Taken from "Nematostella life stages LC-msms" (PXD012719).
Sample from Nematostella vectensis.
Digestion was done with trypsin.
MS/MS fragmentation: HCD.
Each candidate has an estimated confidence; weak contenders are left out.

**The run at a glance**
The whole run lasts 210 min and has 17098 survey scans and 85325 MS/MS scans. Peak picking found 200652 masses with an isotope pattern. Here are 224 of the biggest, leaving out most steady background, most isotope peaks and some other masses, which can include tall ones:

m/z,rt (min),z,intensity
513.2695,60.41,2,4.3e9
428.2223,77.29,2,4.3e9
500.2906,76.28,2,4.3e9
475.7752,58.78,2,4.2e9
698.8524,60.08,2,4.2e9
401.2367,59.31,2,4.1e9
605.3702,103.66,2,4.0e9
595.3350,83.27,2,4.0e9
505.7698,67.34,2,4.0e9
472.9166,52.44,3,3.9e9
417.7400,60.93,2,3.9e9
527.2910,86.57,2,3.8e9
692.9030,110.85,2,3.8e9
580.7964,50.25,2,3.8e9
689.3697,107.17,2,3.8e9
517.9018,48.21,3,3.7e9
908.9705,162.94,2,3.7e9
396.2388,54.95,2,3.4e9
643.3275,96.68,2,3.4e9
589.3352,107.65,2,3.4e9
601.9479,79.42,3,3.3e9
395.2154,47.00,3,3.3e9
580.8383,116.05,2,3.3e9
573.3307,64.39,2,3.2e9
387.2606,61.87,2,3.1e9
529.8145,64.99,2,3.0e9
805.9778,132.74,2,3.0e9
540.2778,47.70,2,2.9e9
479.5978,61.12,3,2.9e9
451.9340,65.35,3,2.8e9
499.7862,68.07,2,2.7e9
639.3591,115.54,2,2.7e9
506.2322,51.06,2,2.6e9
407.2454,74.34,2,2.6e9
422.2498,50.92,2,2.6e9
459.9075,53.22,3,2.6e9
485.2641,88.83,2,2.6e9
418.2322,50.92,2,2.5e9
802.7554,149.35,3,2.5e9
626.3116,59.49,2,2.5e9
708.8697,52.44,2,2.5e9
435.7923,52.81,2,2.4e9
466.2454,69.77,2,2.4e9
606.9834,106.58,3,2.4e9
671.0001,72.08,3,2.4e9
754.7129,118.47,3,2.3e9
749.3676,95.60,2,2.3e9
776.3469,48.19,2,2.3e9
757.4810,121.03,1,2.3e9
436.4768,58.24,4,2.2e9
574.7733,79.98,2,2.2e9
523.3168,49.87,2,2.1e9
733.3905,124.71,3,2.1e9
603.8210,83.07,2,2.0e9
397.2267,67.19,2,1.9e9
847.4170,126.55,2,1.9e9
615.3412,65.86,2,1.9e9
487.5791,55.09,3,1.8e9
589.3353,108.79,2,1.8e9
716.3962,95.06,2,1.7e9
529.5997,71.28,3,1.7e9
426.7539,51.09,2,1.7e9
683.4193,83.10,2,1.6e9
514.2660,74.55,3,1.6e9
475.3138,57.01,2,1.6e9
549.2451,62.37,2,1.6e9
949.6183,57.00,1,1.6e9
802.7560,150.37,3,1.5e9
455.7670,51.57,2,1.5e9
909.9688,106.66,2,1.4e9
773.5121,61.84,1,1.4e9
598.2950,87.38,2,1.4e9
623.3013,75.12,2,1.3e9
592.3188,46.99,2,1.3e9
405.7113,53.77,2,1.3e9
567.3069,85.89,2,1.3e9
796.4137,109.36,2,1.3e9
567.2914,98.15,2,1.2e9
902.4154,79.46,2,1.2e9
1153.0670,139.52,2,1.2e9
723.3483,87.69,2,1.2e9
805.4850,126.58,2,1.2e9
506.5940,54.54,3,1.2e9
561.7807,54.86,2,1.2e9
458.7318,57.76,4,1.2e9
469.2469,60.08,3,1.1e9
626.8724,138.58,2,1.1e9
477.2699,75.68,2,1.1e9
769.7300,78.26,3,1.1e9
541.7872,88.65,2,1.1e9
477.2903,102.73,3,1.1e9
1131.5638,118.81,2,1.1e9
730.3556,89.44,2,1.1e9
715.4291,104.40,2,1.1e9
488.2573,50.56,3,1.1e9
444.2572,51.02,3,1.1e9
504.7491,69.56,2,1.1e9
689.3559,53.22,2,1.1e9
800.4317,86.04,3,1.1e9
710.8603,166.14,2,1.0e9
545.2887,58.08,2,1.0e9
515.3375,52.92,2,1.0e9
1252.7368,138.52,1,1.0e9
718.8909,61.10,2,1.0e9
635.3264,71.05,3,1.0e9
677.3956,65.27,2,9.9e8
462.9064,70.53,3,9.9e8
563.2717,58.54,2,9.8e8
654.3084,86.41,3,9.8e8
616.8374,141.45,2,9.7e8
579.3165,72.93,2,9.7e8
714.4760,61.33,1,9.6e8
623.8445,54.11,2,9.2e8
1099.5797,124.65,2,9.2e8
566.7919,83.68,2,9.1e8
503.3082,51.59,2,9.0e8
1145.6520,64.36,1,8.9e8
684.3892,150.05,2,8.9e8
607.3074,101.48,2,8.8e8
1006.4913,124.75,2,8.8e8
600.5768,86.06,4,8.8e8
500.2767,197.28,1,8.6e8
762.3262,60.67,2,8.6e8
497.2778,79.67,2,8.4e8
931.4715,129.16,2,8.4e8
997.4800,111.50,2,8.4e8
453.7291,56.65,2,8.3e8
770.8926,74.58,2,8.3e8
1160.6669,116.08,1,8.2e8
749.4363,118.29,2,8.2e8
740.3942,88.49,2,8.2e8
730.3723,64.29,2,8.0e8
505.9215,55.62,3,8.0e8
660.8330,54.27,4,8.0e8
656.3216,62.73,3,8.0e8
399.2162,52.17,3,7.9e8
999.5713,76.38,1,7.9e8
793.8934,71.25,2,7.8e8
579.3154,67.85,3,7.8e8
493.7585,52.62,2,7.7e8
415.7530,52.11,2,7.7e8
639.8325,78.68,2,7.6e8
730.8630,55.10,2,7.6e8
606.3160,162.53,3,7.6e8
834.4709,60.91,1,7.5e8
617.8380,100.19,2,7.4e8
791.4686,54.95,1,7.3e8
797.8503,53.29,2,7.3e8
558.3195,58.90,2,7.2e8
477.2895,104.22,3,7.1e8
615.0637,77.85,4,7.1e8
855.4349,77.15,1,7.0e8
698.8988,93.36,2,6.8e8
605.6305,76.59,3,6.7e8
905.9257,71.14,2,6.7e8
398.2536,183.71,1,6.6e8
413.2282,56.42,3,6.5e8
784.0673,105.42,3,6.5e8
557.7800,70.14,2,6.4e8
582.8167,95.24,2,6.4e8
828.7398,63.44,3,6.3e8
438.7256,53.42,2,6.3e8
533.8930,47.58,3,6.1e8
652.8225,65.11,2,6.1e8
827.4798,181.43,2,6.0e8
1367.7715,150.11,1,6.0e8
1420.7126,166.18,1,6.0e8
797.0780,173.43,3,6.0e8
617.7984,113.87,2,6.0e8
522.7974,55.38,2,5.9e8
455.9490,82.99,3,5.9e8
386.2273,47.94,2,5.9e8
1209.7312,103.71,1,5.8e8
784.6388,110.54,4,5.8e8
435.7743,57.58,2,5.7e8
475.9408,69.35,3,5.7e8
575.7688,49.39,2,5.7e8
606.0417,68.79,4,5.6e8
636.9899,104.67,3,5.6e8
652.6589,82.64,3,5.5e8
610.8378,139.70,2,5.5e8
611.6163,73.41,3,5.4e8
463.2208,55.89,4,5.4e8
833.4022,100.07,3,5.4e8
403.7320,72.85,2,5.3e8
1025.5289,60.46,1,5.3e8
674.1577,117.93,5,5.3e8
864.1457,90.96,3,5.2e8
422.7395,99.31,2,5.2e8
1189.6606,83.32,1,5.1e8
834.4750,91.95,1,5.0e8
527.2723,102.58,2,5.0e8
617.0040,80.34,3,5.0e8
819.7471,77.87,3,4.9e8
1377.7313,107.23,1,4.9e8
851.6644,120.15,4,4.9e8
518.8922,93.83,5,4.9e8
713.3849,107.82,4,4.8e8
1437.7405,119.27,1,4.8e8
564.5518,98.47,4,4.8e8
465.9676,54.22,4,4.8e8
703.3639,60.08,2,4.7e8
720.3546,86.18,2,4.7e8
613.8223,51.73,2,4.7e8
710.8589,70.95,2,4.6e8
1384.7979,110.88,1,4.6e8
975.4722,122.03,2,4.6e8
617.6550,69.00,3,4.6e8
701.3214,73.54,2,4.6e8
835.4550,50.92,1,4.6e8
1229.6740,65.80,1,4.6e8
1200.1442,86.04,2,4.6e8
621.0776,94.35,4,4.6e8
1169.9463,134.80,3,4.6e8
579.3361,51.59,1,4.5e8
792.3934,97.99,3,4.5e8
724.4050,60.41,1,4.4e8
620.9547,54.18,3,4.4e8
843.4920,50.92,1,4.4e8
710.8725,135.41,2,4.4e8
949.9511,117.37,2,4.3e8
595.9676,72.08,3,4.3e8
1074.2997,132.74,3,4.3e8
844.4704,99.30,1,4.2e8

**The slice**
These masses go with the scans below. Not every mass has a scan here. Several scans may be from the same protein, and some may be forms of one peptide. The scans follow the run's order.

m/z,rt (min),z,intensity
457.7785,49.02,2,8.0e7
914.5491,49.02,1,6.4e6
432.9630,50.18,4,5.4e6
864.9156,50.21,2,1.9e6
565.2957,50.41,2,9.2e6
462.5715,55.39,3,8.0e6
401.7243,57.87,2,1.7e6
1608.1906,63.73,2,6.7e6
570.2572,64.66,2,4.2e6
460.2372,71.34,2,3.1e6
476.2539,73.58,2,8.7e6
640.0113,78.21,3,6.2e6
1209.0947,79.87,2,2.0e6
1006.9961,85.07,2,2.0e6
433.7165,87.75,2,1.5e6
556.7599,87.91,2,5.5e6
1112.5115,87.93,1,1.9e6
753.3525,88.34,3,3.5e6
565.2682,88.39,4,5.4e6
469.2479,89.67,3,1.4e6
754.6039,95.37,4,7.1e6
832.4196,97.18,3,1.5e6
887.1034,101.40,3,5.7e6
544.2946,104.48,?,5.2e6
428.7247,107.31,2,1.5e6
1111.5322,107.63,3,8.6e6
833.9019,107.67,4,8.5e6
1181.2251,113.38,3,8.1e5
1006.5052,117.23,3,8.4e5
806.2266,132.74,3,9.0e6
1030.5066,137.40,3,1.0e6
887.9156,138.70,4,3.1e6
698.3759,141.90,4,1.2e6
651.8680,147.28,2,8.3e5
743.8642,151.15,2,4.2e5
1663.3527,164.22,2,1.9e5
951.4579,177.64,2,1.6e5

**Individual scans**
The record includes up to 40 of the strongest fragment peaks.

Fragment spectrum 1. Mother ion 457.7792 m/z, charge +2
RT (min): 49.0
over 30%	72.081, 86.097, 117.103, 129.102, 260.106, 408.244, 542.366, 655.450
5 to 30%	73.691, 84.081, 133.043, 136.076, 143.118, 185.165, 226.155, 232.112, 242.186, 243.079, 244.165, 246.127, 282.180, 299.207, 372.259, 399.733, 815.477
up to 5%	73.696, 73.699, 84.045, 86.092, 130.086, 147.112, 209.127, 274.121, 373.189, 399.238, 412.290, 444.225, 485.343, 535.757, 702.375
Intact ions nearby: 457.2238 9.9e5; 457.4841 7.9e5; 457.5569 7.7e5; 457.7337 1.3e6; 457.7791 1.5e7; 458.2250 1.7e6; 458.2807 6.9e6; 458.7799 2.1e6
Putative peptide: VC[Carbamidomethyl]IGLKPK, very strong
Protein: Uncharacterized protein (NEMVEDRAFT_v1g56592, A7RN60)
Assignments:
147.112: y1
244.165: y2
372.259: y3
485.343: y4
542.366: y5
655.450: y6
815.477: y7
408.244: y7^2+
260.106: b2
373.189: b3
129.102: y1-H2O
130.086: y1-NH3
226.155: y2-H2O
399.733: y7-NH3^2+
232.112: a2
242.186: int. LK
246.127: int. C[Carbamidomethyl]I-CO
274.121: int. C[Carbamidomethyl]I
299.207: int. GLK
412.290: int. IGLK
444.225: int. C[Carbamidomethyl]IGL
72.081: imm(V)
84.081: imm(K-NH3)
86.097: imm(L/I)
133.043: imm(C(cam))

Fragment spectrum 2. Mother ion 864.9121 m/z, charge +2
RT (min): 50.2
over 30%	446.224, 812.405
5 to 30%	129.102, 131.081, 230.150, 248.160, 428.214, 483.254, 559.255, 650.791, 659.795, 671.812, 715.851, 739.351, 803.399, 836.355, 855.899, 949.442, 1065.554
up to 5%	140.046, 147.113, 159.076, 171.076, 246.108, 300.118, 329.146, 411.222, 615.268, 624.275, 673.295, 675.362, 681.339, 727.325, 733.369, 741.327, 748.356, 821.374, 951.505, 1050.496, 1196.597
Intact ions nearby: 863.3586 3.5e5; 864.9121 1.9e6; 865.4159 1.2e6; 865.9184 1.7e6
Putative peptide: LASDYRDHGMTAYTK, strong
Protein: isocitrate lyase (NEMVEDRAFT_v1g179675, A7RM89)
Assignments:
147.113: y1
248.160: y2
411.222: y3
671.812: y11^2+
821.374: b7
624.275: b11^2+
659.795: b12^2+
741.327: b13^2+
129.102: y1-H2O
230.150: y2-H2O
615.268: b11-H2O^2+
650.791: b12-H2O^2+
855.899: precursor-H2O^2+

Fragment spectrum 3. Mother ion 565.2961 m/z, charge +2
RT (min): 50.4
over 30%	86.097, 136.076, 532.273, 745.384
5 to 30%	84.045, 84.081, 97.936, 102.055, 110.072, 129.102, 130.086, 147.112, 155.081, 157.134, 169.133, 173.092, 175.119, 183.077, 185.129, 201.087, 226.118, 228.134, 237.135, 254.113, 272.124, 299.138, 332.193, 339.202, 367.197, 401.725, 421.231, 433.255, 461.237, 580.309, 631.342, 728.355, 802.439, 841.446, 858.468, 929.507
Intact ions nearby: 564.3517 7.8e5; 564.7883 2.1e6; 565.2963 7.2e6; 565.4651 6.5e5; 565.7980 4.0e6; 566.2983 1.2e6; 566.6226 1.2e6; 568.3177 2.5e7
Putative peptide: EAAINVAEGQK, very strong
Protein: Band 7 domain-containing protein (NEMVEDRAFT_v1g91851, A7RSJ6)
Assignments:
147.112: y1
332.193: y3
461.237: y4
532.273: y5
631.342: y6
745.384: y7
858.468: y8
929.507: y9
201.087: b2
272.124: b3
129.102: y1-H2O
130.086: y1-NH3
728.355: y7-NH3
841.446: y8-NH3
183.077: b2-H2O
254.113: b3-H2O
367.197: b4-H2O
580.309: b6-H2O
102.055: a1
173.092: a2
157.134: int. AI-CO
185.129: int. AI
228.134: int. IN
84.045: imm(E-H2O)
84.081: imm(K-NH3)
86.097: imm(L/I)

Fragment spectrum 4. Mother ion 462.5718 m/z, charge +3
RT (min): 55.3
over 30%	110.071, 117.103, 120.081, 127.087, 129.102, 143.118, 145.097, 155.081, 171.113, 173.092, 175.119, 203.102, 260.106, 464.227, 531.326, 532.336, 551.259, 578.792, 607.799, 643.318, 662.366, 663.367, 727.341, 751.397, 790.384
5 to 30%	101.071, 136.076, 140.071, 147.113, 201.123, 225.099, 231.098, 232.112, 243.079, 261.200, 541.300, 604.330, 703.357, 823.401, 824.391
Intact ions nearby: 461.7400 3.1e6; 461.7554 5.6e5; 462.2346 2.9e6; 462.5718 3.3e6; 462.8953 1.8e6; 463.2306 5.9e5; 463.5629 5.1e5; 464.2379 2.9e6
Putative peptide: VALSSHSWNVER picked at isotope +1, very strong
Protein: E2 ubiquitin-conjugating enzyme (NEMVEDRAFT_v1g235155, A7S9Q6)
Assignments:
175.119: y1
703.357: y5
790.384: y6
464.227: y7^2+
551.259: y9^2+
607.799: y10^2+
643.318: y11^2+
171.113: b2
143.118: a2
110.071: imm(H)

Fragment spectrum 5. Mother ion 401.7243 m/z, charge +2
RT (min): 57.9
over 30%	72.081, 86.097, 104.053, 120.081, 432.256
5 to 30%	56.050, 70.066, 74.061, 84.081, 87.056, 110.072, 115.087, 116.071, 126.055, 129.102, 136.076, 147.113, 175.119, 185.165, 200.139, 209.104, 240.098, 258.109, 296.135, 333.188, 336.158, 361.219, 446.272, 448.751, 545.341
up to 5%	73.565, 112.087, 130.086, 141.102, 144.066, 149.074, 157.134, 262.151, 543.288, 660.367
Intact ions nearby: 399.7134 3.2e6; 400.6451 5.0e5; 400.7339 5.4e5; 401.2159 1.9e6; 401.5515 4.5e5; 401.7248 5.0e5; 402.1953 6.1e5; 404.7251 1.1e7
Putative peptide: [Acetyl]-TNIAVSR, very strong
Protein: E2 ubiquitin-conjugating enzyme (NEMVEDRAFT_v1g235155, A7S9Q6)
Assignments:
175.119: y1
262.151: y2
361.219: y3
432.256: y4
545.341: y5
144.066: b1
258.109: b2
240.098: b2-H2O
116.071: a1
72.081: imm(V)
74.061: imm(T)
86.097: imm(L/I)
87.056: imm(N)
112.087: imm(R-NH3)

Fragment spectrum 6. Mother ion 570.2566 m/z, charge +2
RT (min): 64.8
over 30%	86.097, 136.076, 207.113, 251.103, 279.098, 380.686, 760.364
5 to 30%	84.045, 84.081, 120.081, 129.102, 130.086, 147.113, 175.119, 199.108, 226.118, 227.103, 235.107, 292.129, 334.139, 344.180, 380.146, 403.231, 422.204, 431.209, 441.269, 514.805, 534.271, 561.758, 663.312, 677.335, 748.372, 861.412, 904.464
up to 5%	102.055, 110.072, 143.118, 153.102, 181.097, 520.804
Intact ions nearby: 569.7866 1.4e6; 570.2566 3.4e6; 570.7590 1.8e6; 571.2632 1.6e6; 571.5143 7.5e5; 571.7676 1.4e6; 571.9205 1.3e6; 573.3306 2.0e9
Putative peptide: DYTPEMVER, very strong
Protein: isocitrate lyase (NEMVEDRAFT_v1g179675, A7RM89)
Assignments:
175.119: y1
403.231: y3
534.271: y4
663.312: y5
760.364: y6
380.686: y6^2+
861.412: y7
431.209: y7^2+
279.098: b2
380.146: b3
422.204: y7-H2O^2+
251.103: a2
181.097: int. TP-H2O
199.108: int. TP
227.103: int. PE
84.045: imm(E-H2O)
102.055: imm(E)
136.076: imm(Y)

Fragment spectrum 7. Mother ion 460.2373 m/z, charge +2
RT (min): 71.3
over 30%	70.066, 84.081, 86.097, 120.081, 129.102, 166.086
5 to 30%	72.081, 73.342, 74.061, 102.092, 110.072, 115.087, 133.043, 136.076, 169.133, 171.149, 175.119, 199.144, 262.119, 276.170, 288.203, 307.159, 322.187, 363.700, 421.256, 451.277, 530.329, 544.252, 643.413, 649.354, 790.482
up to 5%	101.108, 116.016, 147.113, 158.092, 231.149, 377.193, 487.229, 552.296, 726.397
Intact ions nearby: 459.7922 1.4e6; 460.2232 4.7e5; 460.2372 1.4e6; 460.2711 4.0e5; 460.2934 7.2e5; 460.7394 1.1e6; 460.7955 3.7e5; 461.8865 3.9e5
Putative peptide: FTHTGPIF, strong
Protein: Glutathione transferase (NEMVEDRAFT_v1g188039, A7SC12)
Assignments:
166.086: y1
487.229: b4
544.252: b5
70.066: imm(P)
74.061: imm(T)
86.097: imm(L/I)
110.072: imm(H)
120.081: imm(F)

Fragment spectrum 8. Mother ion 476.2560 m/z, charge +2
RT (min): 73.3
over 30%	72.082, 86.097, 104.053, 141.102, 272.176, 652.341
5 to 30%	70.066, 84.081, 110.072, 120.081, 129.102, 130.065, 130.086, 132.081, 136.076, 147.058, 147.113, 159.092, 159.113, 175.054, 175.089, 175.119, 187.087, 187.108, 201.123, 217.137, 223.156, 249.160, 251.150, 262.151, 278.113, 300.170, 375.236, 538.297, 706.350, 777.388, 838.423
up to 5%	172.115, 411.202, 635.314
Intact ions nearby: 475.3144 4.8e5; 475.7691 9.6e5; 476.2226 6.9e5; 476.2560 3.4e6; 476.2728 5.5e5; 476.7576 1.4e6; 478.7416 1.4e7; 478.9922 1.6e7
Putative peptide: LWNYISR, very strong
Protein: isocitrate lyase (NEMVEDRAFT_v1g179675, A7RM89)
Assignments:
175.119: y1
262.151: y2
375.236: y3
538.297: y4
652.341: y5
838.423: y6
300.170: b2
777.388: b6
635.314: y5-NH3
411.202: y6-NH3^2+
272.176: a2
201.123: int. IS
278.113: int. NY
86.097: imm(L/I)
136.076: imm(Y)
159.092: imm(W)

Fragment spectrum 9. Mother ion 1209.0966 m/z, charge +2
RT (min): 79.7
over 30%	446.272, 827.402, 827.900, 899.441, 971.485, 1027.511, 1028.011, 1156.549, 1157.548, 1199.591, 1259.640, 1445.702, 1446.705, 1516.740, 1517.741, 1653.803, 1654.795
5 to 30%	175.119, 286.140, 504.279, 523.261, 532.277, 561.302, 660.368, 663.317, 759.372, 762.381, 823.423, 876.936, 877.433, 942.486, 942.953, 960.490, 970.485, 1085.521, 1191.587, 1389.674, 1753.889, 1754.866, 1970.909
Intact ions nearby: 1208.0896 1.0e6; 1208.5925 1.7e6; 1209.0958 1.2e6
Putative peptide: unidentified

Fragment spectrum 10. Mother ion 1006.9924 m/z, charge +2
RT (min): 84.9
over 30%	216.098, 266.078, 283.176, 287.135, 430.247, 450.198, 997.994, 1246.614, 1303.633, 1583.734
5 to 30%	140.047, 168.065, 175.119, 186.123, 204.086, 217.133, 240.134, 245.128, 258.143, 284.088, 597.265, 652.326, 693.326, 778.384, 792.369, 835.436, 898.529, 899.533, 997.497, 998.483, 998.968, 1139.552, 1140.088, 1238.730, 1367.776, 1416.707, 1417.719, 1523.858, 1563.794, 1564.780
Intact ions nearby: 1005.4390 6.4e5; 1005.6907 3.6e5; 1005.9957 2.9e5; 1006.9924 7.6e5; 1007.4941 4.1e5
Putative peptide: FPGKPLAYNC[Carbamidomethyl]SPSFNWK, weak
Protein: isocitrate lyase (NEMVEDRAFT_v1g179675, A7RM89), if the peptide is right
Assignments:
778.384: y6
1583.734: y13
792.369: y13^2+
245.128: b2
430.247: b4
217.133: a2
997.994: precursor-H2O^2+
998.483: precursor-NH3^2+
283.176: int. PGK

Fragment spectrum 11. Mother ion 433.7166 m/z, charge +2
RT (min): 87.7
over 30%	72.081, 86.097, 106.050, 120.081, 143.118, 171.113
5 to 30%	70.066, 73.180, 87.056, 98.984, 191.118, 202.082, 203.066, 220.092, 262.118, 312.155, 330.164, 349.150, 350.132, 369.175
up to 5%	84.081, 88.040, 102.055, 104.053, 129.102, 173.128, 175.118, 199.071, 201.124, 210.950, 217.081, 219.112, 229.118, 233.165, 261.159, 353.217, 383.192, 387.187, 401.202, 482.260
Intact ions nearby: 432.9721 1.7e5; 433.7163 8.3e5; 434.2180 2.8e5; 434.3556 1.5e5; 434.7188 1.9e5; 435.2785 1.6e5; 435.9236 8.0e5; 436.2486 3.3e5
Putative peptide: AVESLFNS, very strong
Protein: E2 ubiquitin-conjugating enzyme (NEMVEDRAFT_v1g235155, A7S9Q6)
Assignments:
106.050: y1
220.092: y2
171.113: b2
387.187: b4
88.040: y1-H2O
202.082: y2-H2O
203.066: y2-NH3
349.150: y3-H2O
350.132: y3-NH3
369.175: b4-H2O
482.260: b5-H2O
143.118: a2
173.128: int. SL-CO
199.071: int. ES-H2O
201.124: int. SL
217.081: int. ES
229.118: int. VE
233.165: int. LF-CO
261.159: int. LF
262.118: int. FN
312.155: int. ESL-H2O
330.164: int. ESL
72.081: imm(V)
86.097: imm(L/I)
87.056: imm(N)
102.055: imm(E)
120.081: imm(F)

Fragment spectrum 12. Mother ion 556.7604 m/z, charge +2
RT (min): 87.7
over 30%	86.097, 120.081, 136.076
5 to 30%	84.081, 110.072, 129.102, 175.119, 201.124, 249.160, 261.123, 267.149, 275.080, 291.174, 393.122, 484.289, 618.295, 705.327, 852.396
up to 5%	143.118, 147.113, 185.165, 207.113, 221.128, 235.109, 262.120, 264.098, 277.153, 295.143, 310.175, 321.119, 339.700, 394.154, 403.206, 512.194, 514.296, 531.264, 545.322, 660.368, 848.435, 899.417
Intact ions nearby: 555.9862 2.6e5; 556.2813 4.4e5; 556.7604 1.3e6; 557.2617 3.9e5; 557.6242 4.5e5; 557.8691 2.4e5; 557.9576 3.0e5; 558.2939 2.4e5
Putative peptide: [Acetyl]-AFFSSQNNR, very strong
Protein: isocitrate lyase (NEMVEDRAFT_v1g179675, A7RM89)
Assignments:
175.119: y1
403.206: y3
531.264: y4
618.295: y5
705.327: y6
852.396: y7
261.123: b2
207.113: int. FS-CO
235.109: int. FS
267.149: int. FF-CO
295.143: int. FF
120.081: imm(F)

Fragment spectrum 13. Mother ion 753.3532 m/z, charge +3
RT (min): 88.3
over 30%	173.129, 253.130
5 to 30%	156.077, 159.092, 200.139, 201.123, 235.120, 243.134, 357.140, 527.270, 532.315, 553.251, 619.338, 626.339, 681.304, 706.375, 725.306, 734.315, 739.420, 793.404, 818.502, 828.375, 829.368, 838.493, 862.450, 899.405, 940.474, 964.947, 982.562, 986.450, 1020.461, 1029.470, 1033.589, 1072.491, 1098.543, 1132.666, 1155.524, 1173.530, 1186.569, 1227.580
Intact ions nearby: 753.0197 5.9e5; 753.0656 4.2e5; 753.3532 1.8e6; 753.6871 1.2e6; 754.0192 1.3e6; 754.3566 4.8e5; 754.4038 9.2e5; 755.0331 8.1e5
Putative peptide: SIEGGVNHMFTVSAFQYHPH, very strong
Protein: Glucosamine-6-phosphate isomerase (NEMVEDRAFT_v1g180131, A7RND1)
Assignments:
156.077: y1
253.130: y2
553.251: y4
681.304: y5
828.375: y6
986.450: y8
1186.569: y10
964.947: y17^2+
1029.470: y18^2+
201.123: b2
1072.491: b10
1173.530: b11
235.120: y2-H2O
1020.461: y18-H2O^2+
1155.524: b11-H2O
173.129: a2
243.134: int. IE

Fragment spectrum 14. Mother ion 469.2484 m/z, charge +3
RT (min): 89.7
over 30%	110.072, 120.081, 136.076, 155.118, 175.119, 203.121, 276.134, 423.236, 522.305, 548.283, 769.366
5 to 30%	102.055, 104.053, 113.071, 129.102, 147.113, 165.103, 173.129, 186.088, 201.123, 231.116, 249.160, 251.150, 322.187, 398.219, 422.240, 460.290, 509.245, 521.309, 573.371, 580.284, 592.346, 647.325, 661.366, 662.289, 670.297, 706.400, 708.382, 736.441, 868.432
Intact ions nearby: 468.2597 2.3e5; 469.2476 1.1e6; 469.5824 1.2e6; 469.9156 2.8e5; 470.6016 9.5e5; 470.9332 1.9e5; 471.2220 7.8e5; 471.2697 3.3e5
Putative peptide: ANLSDAEIAVFQK, strong
Protein: isocitrate lyase (NEMVEDRAFT_v1g179675, A7RM89)
Assignments:
147.113: y1
422.240: y3
521.309: y4
592.346: y5
186.088: b2
129.102: y1-H2O
102.055: imm(E)
120.081: imm(F)

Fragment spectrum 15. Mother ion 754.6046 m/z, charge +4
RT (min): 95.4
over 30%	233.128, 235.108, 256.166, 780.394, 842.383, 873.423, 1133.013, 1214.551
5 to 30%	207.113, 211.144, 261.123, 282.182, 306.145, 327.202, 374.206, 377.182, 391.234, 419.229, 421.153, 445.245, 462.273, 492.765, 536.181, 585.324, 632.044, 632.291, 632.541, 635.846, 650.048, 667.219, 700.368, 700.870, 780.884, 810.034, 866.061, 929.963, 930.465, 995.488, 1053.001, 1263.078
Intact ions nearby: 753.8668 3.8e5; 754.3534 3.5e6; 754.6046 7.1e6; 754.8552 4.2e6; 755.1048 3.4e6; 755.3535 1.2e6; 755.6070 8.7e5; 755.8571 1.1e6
Putative peptide: ALAYAPYC[Carbamidomethyl]DMLWC[Carbamidomethyl]ETGKPNIEEARR picked at isotope +1, very strong
Protein: isocitrate lyase (NEMVEDRAFT_v1g179675, A7RM89)
Assignments:
492.765: y8^2+
585.324: y10^2+
635.846: y11^2+
700.368: y12^2+
873.423: y14^2+
929.963: y15^2+
995.488: y16^2+
1053.001: y17^2+
1133.013: y18^2+
1214.551: y19^2+
810.034: y19^3+
1263.078: y20^2+
842.383: y20^3+
866.061: y21^3+
256.166: b3
419.229: b4
391.234: a4
207.113: int. AY-CO
233.128: int. PY-CO
235.108: int. AY
261.123: int. PY
306.145: int. AYA
421.153: int. PYC[Carbamidomethyl]
536.181: int. PYC[Carbamidomethyl]D
667.219: int. PYC[Carbamidomethyl]DM
700.870: y12^2+ M+1
930.465: y15^2+ M+1

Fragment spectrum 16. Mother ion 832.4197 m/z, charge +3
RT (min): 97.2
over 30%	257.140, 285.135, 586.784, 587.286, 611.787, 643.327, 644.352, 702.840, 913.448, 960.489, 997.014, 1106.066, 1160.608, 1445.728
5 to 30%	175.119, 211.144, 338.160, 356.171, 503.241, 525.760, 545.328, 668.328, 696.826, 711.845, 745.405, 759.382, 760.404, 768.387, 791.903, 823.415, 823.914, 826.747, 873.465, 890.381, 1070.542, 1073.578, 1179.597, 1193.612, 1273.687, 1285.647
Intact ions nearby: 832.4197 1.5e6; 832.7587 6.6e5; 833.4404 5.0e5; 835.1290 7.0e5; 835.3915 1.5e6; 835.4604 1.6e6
Putative peptide: HFAFPAIEHGDISISQTPVIC[Carbamidomethyl]R, very strong
Protein: Glutathione transferase (NEMVEDRAFT_v1g188039, A7SC12)
Assignments:
175.119: y1
644.352: y5
745.405: y6
873.465: y7
960.489: y8
1073.578: y9
1160.608: y10
1273.687: y11
1445.728: y13
791.903: y14^2+
997.014: y18^2+
1070.542: y19^2+
1106.066: y20^2+
1179.597: y21^2+
285.135: b2
356.171: b3
503.241: b4
913.448: b8
525.760: b9^2+
611.787: b11^2+
668.328: b12^2+
711.845: b13^2+
768.387: b14^2+
338.160: b3-H2O
702.840: b13-H2O^2+
759.382: b14-H2O^2+
257.140: a2
826.747: precursor-NH3^3+

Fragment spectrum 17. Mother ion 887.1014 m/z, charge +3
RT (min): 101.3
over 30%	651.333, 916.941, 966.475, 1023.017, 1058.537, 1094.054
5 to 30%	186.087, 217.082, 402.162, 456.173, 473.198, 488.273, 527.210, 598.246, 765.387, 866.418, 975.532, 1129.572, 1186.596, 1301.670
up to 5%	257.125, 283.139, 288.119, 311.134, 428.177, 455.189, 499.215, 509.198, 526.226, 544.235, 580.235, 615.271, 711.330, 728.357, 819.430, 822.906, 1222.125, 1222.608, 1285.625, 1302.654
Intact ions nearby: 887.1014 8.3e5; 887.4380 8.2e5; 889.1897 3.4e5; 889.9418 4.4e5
Putative peptide: TDANAAALVTSDIDPNDRPFLTGER, very strong
Protein: isocitrate lyase (NEMVEDRAFT_v1g179675, A7RM89)
Assignments:
819.430: y7
975.532: y8
488.273: y8^2+
1301.670: y11
651.333: y11^2+
765.387: y13^2+
822.906: y14^2+
866.418: y15^2+
916.941: y16^2+
966.475: y17^2+
1023.017: y18^2+
1058.537: y19^2+
1094.054: y20^2+
1129.572: y21^2+
1186.596: y22^2+
217.082: b2
288.119: b3
402.162: b4
473.198: b5
544.235: b6
615.271: b7
728.357: b8
455.189: b5-H2O
456.173: b5-NH3
526.226: b6-H2O
527.210: b6-NH3
598.246: b7-NH3
711.330: b8-NH3
186.087: int. AN
257.125: int. ANA

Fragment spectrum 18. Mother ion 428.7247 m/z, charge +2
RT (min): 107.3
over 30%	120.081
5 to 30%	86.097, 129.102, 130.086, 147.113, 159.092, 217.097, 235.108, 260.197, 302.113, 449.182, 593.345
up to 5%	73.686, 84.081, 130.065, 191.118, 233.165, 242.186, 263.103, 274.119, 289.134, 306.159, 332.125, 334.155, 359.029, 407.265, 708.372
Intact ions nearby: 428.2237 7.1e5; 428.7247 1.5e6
Putative peptide: KC[Carbamidomethyl]GHLGGK, very weak
Protein: isocitrate lyase (NEMVEDRAFT_v1g179675, A7RM89), if the peptide is right
Assignments:
147.113: y1
289.134: b2
129.102: y1-H2O
130.086: y1-NH3
84.081: imm(K-NH3)
86.097: imm(L/I)

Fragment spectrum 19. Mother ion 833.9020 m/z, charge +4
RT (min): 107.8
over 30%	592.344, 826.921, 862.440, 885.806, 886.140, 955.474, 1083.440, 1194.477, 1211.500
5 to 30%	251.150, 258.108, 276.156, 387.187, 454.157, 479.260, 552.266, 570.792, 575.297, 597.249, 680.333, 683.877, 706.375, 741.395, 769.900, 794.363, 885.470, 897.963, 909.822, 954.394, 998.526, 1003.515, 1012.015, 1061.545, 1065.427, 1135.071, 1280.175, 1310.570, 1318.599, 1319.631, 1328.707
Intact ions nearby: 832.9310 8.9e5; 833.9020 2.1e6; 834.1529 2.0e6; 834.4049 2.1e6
Putative peptide: HIDILPENAHILDGNAADLVQEC[Carbamidomethyl]NQFEEK, very strong
Protein: Glucosamine-6-phosphate isomerase (NEMVEDRAFT_v1g180131, A7RND1)
Assignments:
276.156: y2
552.266: y4
794.363: y6
954.394: y7
1083.440: y8
1211.500: y9
1310.570: y10
251.150: b2
479.260: b4
592.344: b5
1003.515: b9
570.792: b10^2+
683.877: b12^2+
741.395: b13^2+
769.900: b14^2+
826.921: b15^2+
862.440: b16^2+
575.297: b16^3+
897.963: b17^2+
955.474: b18^2+
1012.015: b19^2+
1061.545: b20^2+
387.187: y3-H2O
1065.427: y8-H2O
1194.477: y9-NH3
597.249: y9-H2O^2+
258.108: int. QE

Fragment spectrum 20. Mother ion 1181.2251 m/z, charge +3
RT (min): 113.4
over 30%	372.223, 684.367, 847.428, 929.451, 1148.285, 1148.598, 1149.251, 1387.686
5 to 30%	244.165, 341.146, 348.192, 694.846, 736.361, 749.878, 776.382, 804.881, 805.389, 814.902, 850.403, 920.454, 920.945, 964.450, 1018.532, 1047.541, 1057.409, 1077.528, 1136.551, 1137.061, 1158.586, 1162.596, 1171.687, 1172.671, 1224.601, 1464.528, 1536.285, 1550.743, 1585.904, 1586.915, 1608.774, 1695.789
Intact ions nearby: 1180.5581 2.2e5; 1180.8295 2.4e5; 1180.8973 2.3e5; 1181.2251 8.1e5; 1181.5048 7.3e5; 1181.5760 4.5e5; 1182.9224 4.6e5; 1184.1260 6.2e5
Putative peptide: AIYLSGWQVAADNN[Deamidated]EAGQTYPDQSLYPANSAPK picked at isotope +1, very weak or AIYLSGWQVAADN[Deamidated]NEAGQTYPDQSLYPANSAPK picked at isotope +1, very weak or AIYLSGWQVAADNNEAGQTYPDQSLYPANSAPK picked at isotope +2, very weak or AIYLSGWQVAADNNEAGQ[Deamidated]TYPDQSLYPANSAPK picked at isotope +1, very weak
Protein: isocitrate lyase (NEMVEDRAFT_v1g179675, A7RM89)
Assignments for the leading candidate:
244.165: y2
684.367: y7
847.428: y8
1047.541: y10
1387.686: y13
1550.743: y14
348.192: b3
1018.532: b9
1158.586: y11-NH3
341.146: int. PDQ

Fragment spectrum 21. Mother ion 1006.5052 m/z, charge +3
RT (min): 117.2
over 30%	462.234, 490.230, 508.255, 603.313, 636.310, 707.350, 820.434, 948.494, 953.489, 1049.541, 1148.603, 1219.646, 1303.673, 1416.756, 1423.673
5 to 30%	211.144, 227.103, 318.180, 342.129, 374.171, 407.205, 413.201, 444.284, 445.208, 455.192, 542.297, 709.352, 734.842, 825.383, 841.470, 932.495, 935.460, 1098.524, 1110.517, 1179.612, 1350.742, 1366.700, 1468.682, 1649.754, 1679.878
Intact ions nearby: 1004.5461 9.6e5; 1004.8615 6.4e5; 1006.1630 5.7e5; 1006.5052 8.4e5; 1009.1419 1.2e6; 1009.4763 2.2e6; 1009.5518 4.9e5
Putative peptide: VVDPYKASYGVEDPEFAVTQLAQTTMR picked at isotope +2, strong
Protein: Band 7 domain-containing protein (NEMVEDRAFT_v1g91851, A7RSJ6)
Assignments:
407.205: y3
508.255: y4
636.310: y5
707.350: y6
820.434: y7
948.494: y8
1049.541: y9
1148.603: y10
1219.646: y11
1366.700: y12
1179.612: b11
1423.673: b13
1649.754: b15
825.383: b15^2+
1098.524: b20^2+
318.180: int. FAV
342.129: int. EDP
374.171: int. PEF
445.208: int. PEFA

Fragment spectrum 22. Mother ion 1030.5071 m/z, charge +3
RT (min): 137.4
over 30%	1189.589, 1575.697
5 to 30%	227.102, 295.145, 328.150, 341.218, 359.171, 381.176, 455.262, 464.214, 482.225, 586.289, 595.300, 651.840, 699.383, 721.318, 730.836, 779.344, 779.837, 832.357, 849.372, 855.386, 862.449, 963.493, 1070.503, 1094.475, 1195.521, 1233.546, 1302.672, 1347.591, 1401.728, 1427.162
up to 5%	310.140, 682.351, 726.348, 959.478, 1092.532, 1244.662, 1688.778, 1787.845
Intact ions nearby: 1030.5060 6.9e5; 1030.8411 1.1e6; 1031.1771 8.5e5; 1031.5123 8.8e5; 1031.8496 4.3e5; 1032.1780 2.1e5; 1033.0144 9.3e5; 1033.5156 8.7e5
Putative peptide: GPPETPFEGGTYNLDIVIPETYPFNPPK, very strong
Protein: E2 ubiquitin-conjugating enzyme (NEMVEDRAFT_v1g235155, A7S9Q6)
Assignments:
341.218: y3
455.262: y4
699.383: y6
862.449: y7
963.493: y8
1092.532: y9
1189.589: y10
595.300: y10^2+
1302.672: y11
651.840: y11^2+
1401.728: y12
381.176: b4
482.225: b5
726.348: b7
855.386: b8
1233.546: b12
1347.591: b13
1575.697: b15
1688.778: b16
1787.845: b17
682.351: y6-NH3
586.289: y10-H2O^2+
464.214: b5-H2O
227.102: int. PE
310.140: int. PET-H2O
328.150: int. PET
359.171: int. PFN

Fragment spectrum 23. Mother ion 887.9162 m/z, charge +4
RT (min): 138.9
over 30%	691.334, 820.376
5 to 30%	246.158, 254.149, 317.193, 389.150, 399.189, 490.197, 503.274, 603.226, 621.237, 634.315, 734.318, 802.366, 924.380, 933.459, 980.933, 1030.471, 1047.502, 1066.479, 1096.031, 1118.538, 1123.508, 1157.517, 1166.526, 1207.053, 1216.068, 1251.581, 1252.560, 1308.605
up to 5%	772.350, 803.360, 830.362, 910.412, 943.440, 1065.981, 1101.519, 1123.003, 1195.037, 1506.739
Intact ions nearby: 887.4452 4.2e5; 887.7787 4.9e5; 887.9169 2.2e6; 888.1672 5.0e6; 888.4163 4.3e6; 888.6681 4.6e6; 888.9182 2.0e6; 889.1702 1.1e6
Putative peptide: DLC[Carbamidomethyl]TTIDFDPDKAM[Oxidation]GHIVAGGTVANIEGMWAAR, very weak
Assignments:
246.158: y2
317.193: y3
503.274: y4
634.315: y5
691.334: y6
820.376: y7
933.459: y8
1047.502: y9
1118.538: y10
389.150: b3
490.197: b4
1166.526: b22^2+
1216.068: b23^2+
1251.581: b24^2+
1308.605: b25^2+
802.366: y7-H2O
803.360: y7-NH3
1030.471: y9-NH3
1101.519: y10-NH3
1157.517: b22-H2O^2+
1207.053: b23-H2O^2+

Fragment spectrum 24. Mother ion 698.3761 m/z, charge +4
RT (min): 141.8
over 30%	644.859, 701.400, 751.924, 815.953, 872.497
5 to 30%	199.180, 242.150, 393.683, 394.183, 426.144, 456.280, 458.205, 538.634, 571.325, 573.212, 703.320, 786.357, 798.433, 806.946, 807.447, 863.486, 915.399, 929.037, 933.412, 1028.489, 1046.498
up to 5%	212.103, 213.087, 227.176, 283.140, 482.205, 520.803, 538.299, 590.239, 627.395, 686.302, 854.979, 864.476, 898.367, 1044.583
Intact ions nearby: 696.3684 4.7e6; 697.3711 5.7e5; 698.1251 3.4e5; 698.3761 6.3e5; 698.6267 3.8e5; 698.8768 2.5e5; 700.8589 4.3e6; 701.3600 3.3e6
Putative peptide: no confident match

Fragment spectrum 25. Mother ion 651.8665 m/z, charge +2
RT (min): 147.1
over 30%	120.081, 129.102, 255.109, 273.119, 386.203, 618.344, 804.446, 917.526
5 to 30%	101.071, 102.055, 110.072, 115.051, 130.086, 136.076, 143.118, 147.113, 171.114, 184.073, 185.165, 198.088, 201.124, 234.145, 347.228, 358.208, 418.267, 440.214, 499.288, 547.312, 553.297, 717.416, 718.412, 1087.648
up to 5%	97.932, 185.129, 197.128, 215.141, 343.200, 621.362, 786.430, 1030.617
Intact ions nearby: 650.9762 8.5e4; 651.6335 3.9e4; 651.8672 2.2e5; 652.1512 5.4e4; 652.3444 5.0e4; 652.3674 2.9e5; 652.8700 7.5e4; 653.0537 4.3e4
Putative peptide: [Carbamyl]-ATGILSVAEALSK, strong
Protein: Band 7 domain-containing protein (NEMVEDRAFT_v1g91851, A7RSJ6)
Assignments:
147.113: y1
234.145: y2
347.228: y3
418.267: y4
547.312: y5
618.344: y6
717.416: y7
804.446: y8
917.526: y9
1030.617: y10
1087.648: y11
115.051: b1
273.119: b3
386.203: b4
499.288: b5
129.102: y1-H2O
130.086: y1-NH3
786.430: y8-H2O
198.088: b2-H2O
255.109: b3-H2O
358.208: a4
143.118: int. GI-CO
171.114: int. GI
185.129: int. AL
201.124: int. LS
102.055: imm(E)

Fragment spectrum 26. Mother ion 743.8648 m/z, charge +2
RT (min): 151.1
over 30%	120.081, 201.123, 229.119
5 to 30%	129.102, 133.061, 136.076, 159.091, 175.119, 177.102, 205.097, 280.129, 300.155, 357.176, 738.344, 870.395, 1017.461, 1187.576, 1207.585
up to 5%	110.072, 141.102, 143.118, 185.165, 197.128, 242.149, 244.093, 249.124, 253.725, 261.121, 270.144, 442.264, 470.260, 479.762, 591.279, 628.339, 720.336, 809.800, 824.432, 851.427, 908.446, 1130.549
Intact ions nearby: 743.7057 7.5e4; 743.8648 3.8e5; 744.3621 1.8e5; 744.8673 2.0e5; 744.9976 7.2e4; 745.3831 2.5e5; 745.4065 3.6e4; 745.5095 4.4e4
Putative peptide: DIAGIFKEFEGFGG, very strong
Protein: 4-hydroxy-2-oxoglutarate aldolase, mitochondrial (NEMVEDRAFT_v1g82674, A7RIM3)
Assignments:
133.061: y2
280.129: y3
870.395: y8
1017.461: y9
1130.549: y10
1187.576: y11
229.119: b2
300.155: b3
357.176: b4
470.260: b5
1207.585: b11
201.123: a2
442.264: a5
177.102: int. GF-CO
205.097: int. GF
242.149: int. IAG
120.081: imm(F)

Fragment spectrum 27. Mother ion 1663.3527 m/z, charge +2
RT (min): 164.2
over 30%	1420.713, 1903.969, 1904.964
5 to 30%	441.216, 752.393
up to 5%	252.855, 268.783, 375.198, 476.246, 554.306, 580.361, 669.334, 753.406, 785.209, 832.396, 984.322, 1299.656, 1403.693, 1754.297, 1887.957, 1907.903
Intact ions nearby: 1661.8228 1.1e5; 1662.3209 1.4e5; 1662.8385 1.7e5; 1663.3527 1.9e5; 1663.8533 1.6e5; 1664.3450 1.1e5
Putative peptide: GERSNEGIVLAQHVIRC[Carbamidomethyl]PVMQSTSSITEAR, very weak
Assignments:
375.198: y3
476.246: y4

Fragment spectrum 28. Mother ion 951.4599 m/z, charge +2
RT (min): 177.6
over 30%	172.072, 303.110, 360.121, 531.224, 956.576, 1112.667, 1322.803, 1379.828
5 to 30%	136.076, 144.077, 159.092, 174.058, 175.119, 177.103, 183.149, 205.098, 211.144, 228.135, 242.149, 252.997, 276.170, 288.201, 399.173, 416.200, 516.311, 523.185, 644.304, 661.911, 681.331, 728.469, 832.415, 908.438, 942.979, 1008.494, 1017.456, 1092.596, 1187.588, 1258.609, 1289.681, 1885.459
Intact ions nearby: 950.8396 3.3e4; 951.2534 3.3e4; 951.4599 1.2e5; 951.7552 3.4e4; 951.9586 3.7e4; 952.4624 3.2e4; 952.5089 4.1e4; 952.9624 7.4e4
Against scan 26, this peptide measures about 415.19 Da heavier. The peaks in common include that scan's y9 and y11. Shifted by that mass: that scan's b2 to 644.304 (b5 here).
Putative peptide: [Carbamyl]-QMLDIAGIFKEFEGFGG, strong
Protein: 4-hydroxy-2-oxoglutarate aldolase, mitochondrial (NEMVEDRAFT_v1g82674, A7RIM3)
Assignments:
1017.456: y9
1187.588: y11
1258.609: y12
172.072: b1
303.110: b2
416.200: b3
531.224: b4
644.304: b5
1289.681: b11
399.173: b3-NH3
144.077: a1
242.149: int. IAG

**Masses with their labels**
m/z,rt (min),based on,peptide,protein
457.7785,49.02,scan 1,VC[Carbamidomethyl]IGLKPK,Uncharacterized protein (A7RN60)
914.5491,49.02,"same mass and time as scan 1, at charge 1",VC[Carbamidomethyl]IGLKPK,Uncharacterized protein (A7RN60)
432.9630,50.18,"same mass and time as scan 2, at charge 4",LASDYRDHGMTAYTK,isocitrate lyase (A7RM89)
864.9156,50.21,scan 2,LASDYRDHGMTAYTK,isocitrate lyase (A7RM89)
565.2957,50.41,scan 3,EAAINVAEGQK,Band 7 domain-containing protein (A7RSJ6)
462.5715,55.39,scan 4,VALSSHSWNVER picked at isotope +1,E2 ubiquitin-conjugating enzyme (A7S9Q6)
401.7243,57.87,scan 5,[Acetyl]-TNIAVSR,E2 ubiquitin-conjugating enzyme (A7S9Q6)
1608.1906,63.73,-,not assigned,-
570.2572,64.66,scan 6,DYTPEMVER,isocitrate lyase (A7RM89)
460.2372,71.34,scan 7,FTHTGPIF,Glutathione transferase (A7SC12)
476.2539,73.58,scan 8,LWNYISR,isocitrate lyase (A7RM89)
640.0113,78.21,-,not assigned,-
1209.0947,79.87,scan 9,not assigned,-
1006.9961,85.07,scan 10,FPGKPLAYNC[Carbamidomethyl]SPSFNWK (uncertain),"isocitrate lyase (A7RM89), if the peptide is right"
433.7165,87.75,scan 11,AVESLFNS,E2 ubiquitin-conjugating enzyme (A7S9Q6)
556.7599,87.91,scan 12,[Acetyl]-AFFSSQNNR,isocitrate lyase (A7RM89)
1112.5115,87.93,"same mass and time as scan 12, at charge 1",[Acetyl]-AFFSSQNNR,isocitrate lyase (A7RM89)
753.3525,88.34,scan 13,SIEGGVNHMFTVSAFQYHPH,Glucosamine-6-phosphate isomerase (A7RND1)
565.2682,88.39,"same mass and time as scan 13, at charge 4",SIEGGVNHMFTVSAFQYHPH,Glucosamine-6-phosphate isomerase (A7RND1)
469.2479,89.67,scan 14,ANLSDAEIAVFQK,isocitrate lyase (A7RM89)
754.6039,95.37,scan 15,ALAYAPYC[Carbamidomethyl]DMLWC[Carbamidomethyl]ETGKPNIEEARR picked at isotope +1,isocitrate lyase (A7RM89)
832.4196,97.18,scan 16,HFAFPAIEHGDISISQTPVIC[Carbamidomethyl]R,Glutathione transferase (A7SC12)
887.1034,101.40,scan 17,TDANAAALVTSDIDPNDRPFLTGER,isocitrate lyase (A7RM89)
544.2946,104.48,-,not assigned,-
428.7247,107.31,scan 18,KC[Carbamidomethyl]GHLGGK (only a guess),"isocitrate lyase (A7RM89), if the peptide is right"
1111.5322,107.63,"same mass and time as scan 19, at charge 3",HIDILPENAHILDGNAADLVQEC[Carbamidomethyl]NQFEEK,Glucosamine-6-phosphate isomerase (A7RND1)
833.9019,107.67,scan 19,HIDILPENAHILDGNAADLVQEC[Carbamidomethyl]NQFEEK,Glucosamine-6-phosphate isomerase (A7RND1)
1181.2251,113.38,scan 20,AIYLSGWQVAADNN[Deamidated]EAGQTYPDQSLYPANSAPK picked at isotope +1 (uncertain),isocitrate lyase (A7RM89)
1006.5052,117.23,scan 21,VVDPYKASYGVEDPEFAVTQLAQTTMR picked at isotope +2,Band 7 domain-containing protein (A7RSJ6)
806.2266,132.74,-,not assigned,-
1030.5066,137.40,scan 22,GPPETPFEGGTYNLDIVIPETYPFNPPK,E2 ubiquitin-conjugating enzyme (A7S9Q6)
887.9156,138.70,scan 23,DLC[Carbamidomethyl]TTIDFDPDKAM[Oxidation]GHIVAGGTVANIEGMWAAR (only a guess),-
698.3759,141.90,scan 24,not assigned,-
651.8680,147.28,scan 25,[Carbamyl]-ATGILSVAEALSK,Band 7 domain-containing protein (A7RSJ6)
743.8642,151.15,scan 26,DIAGIFKEFEGFGG,"4-hydroxy-2-oxoglutarate aldolase, mitochondrial (A7RIM3)"
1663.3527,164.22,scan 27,GERSNEGIVLAQHVIRC[Carbamidomethyl]PVMQSTSSITEAR (only a guess),-
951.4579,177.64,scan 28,[Carbamyl]-QMLDIAGIFKEFEGFGG,"4-hydroxy-2-oxoglutarate aldolase, mitochondrial (A7RIM3)"

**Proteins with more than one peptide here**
- Scans 2, 6, 8, 12, 14, 15, 17 and 20: 8 peptides of isocitrate lyase (NEMVEDRAFT_v1g179675, A7RM89). These scans cover residues 2-10, 17-25, 44-50, 77-109, 218-242, 261-285, 311-323 and 350-364 of its 428 residues. Scans 10 and 18 may belong here too.
- Scans 3, 21 and 25: 3 peptides of Band 7 domain-containing protein (NEMVEDRAFT_v1g91851, A7RSJ6). These scans cover residues 12-38, 115-125 and 158-170 of its 223 residues.
- Scans 4, 5, 11 and 22: 4 peptides of E2 ubiquitin-conjugating enzyme (NEMVEDRAFT_v1g235155, A7S9Q6). These scans cover residues 2-8, 45-72 and 182-201 of its 201 residues.
- Scans 7 and 16: 2 peptides of Glutathione transferase (NEMVEDRAFT_v1g188039, A7SC12). These scans cover residues 56-77 and 228-235 of its 235 residues.
- Scans 13 and 19: 2 peptides of Glucosamine-6-phosphate isomerase (NEMVEDRAFT_v1g180131, A7RND1). These scans cover residues 96-124 and 215-234 of its 290 residues.
- Scans 26 and 28: 2 peptides of 4-hydroxy-2-oxoglutarate aldolase, mitochondrial (NEMVEDRAFT_v1g82674, A7RIM3). These scans cover residues 281-297 of its 297 residues.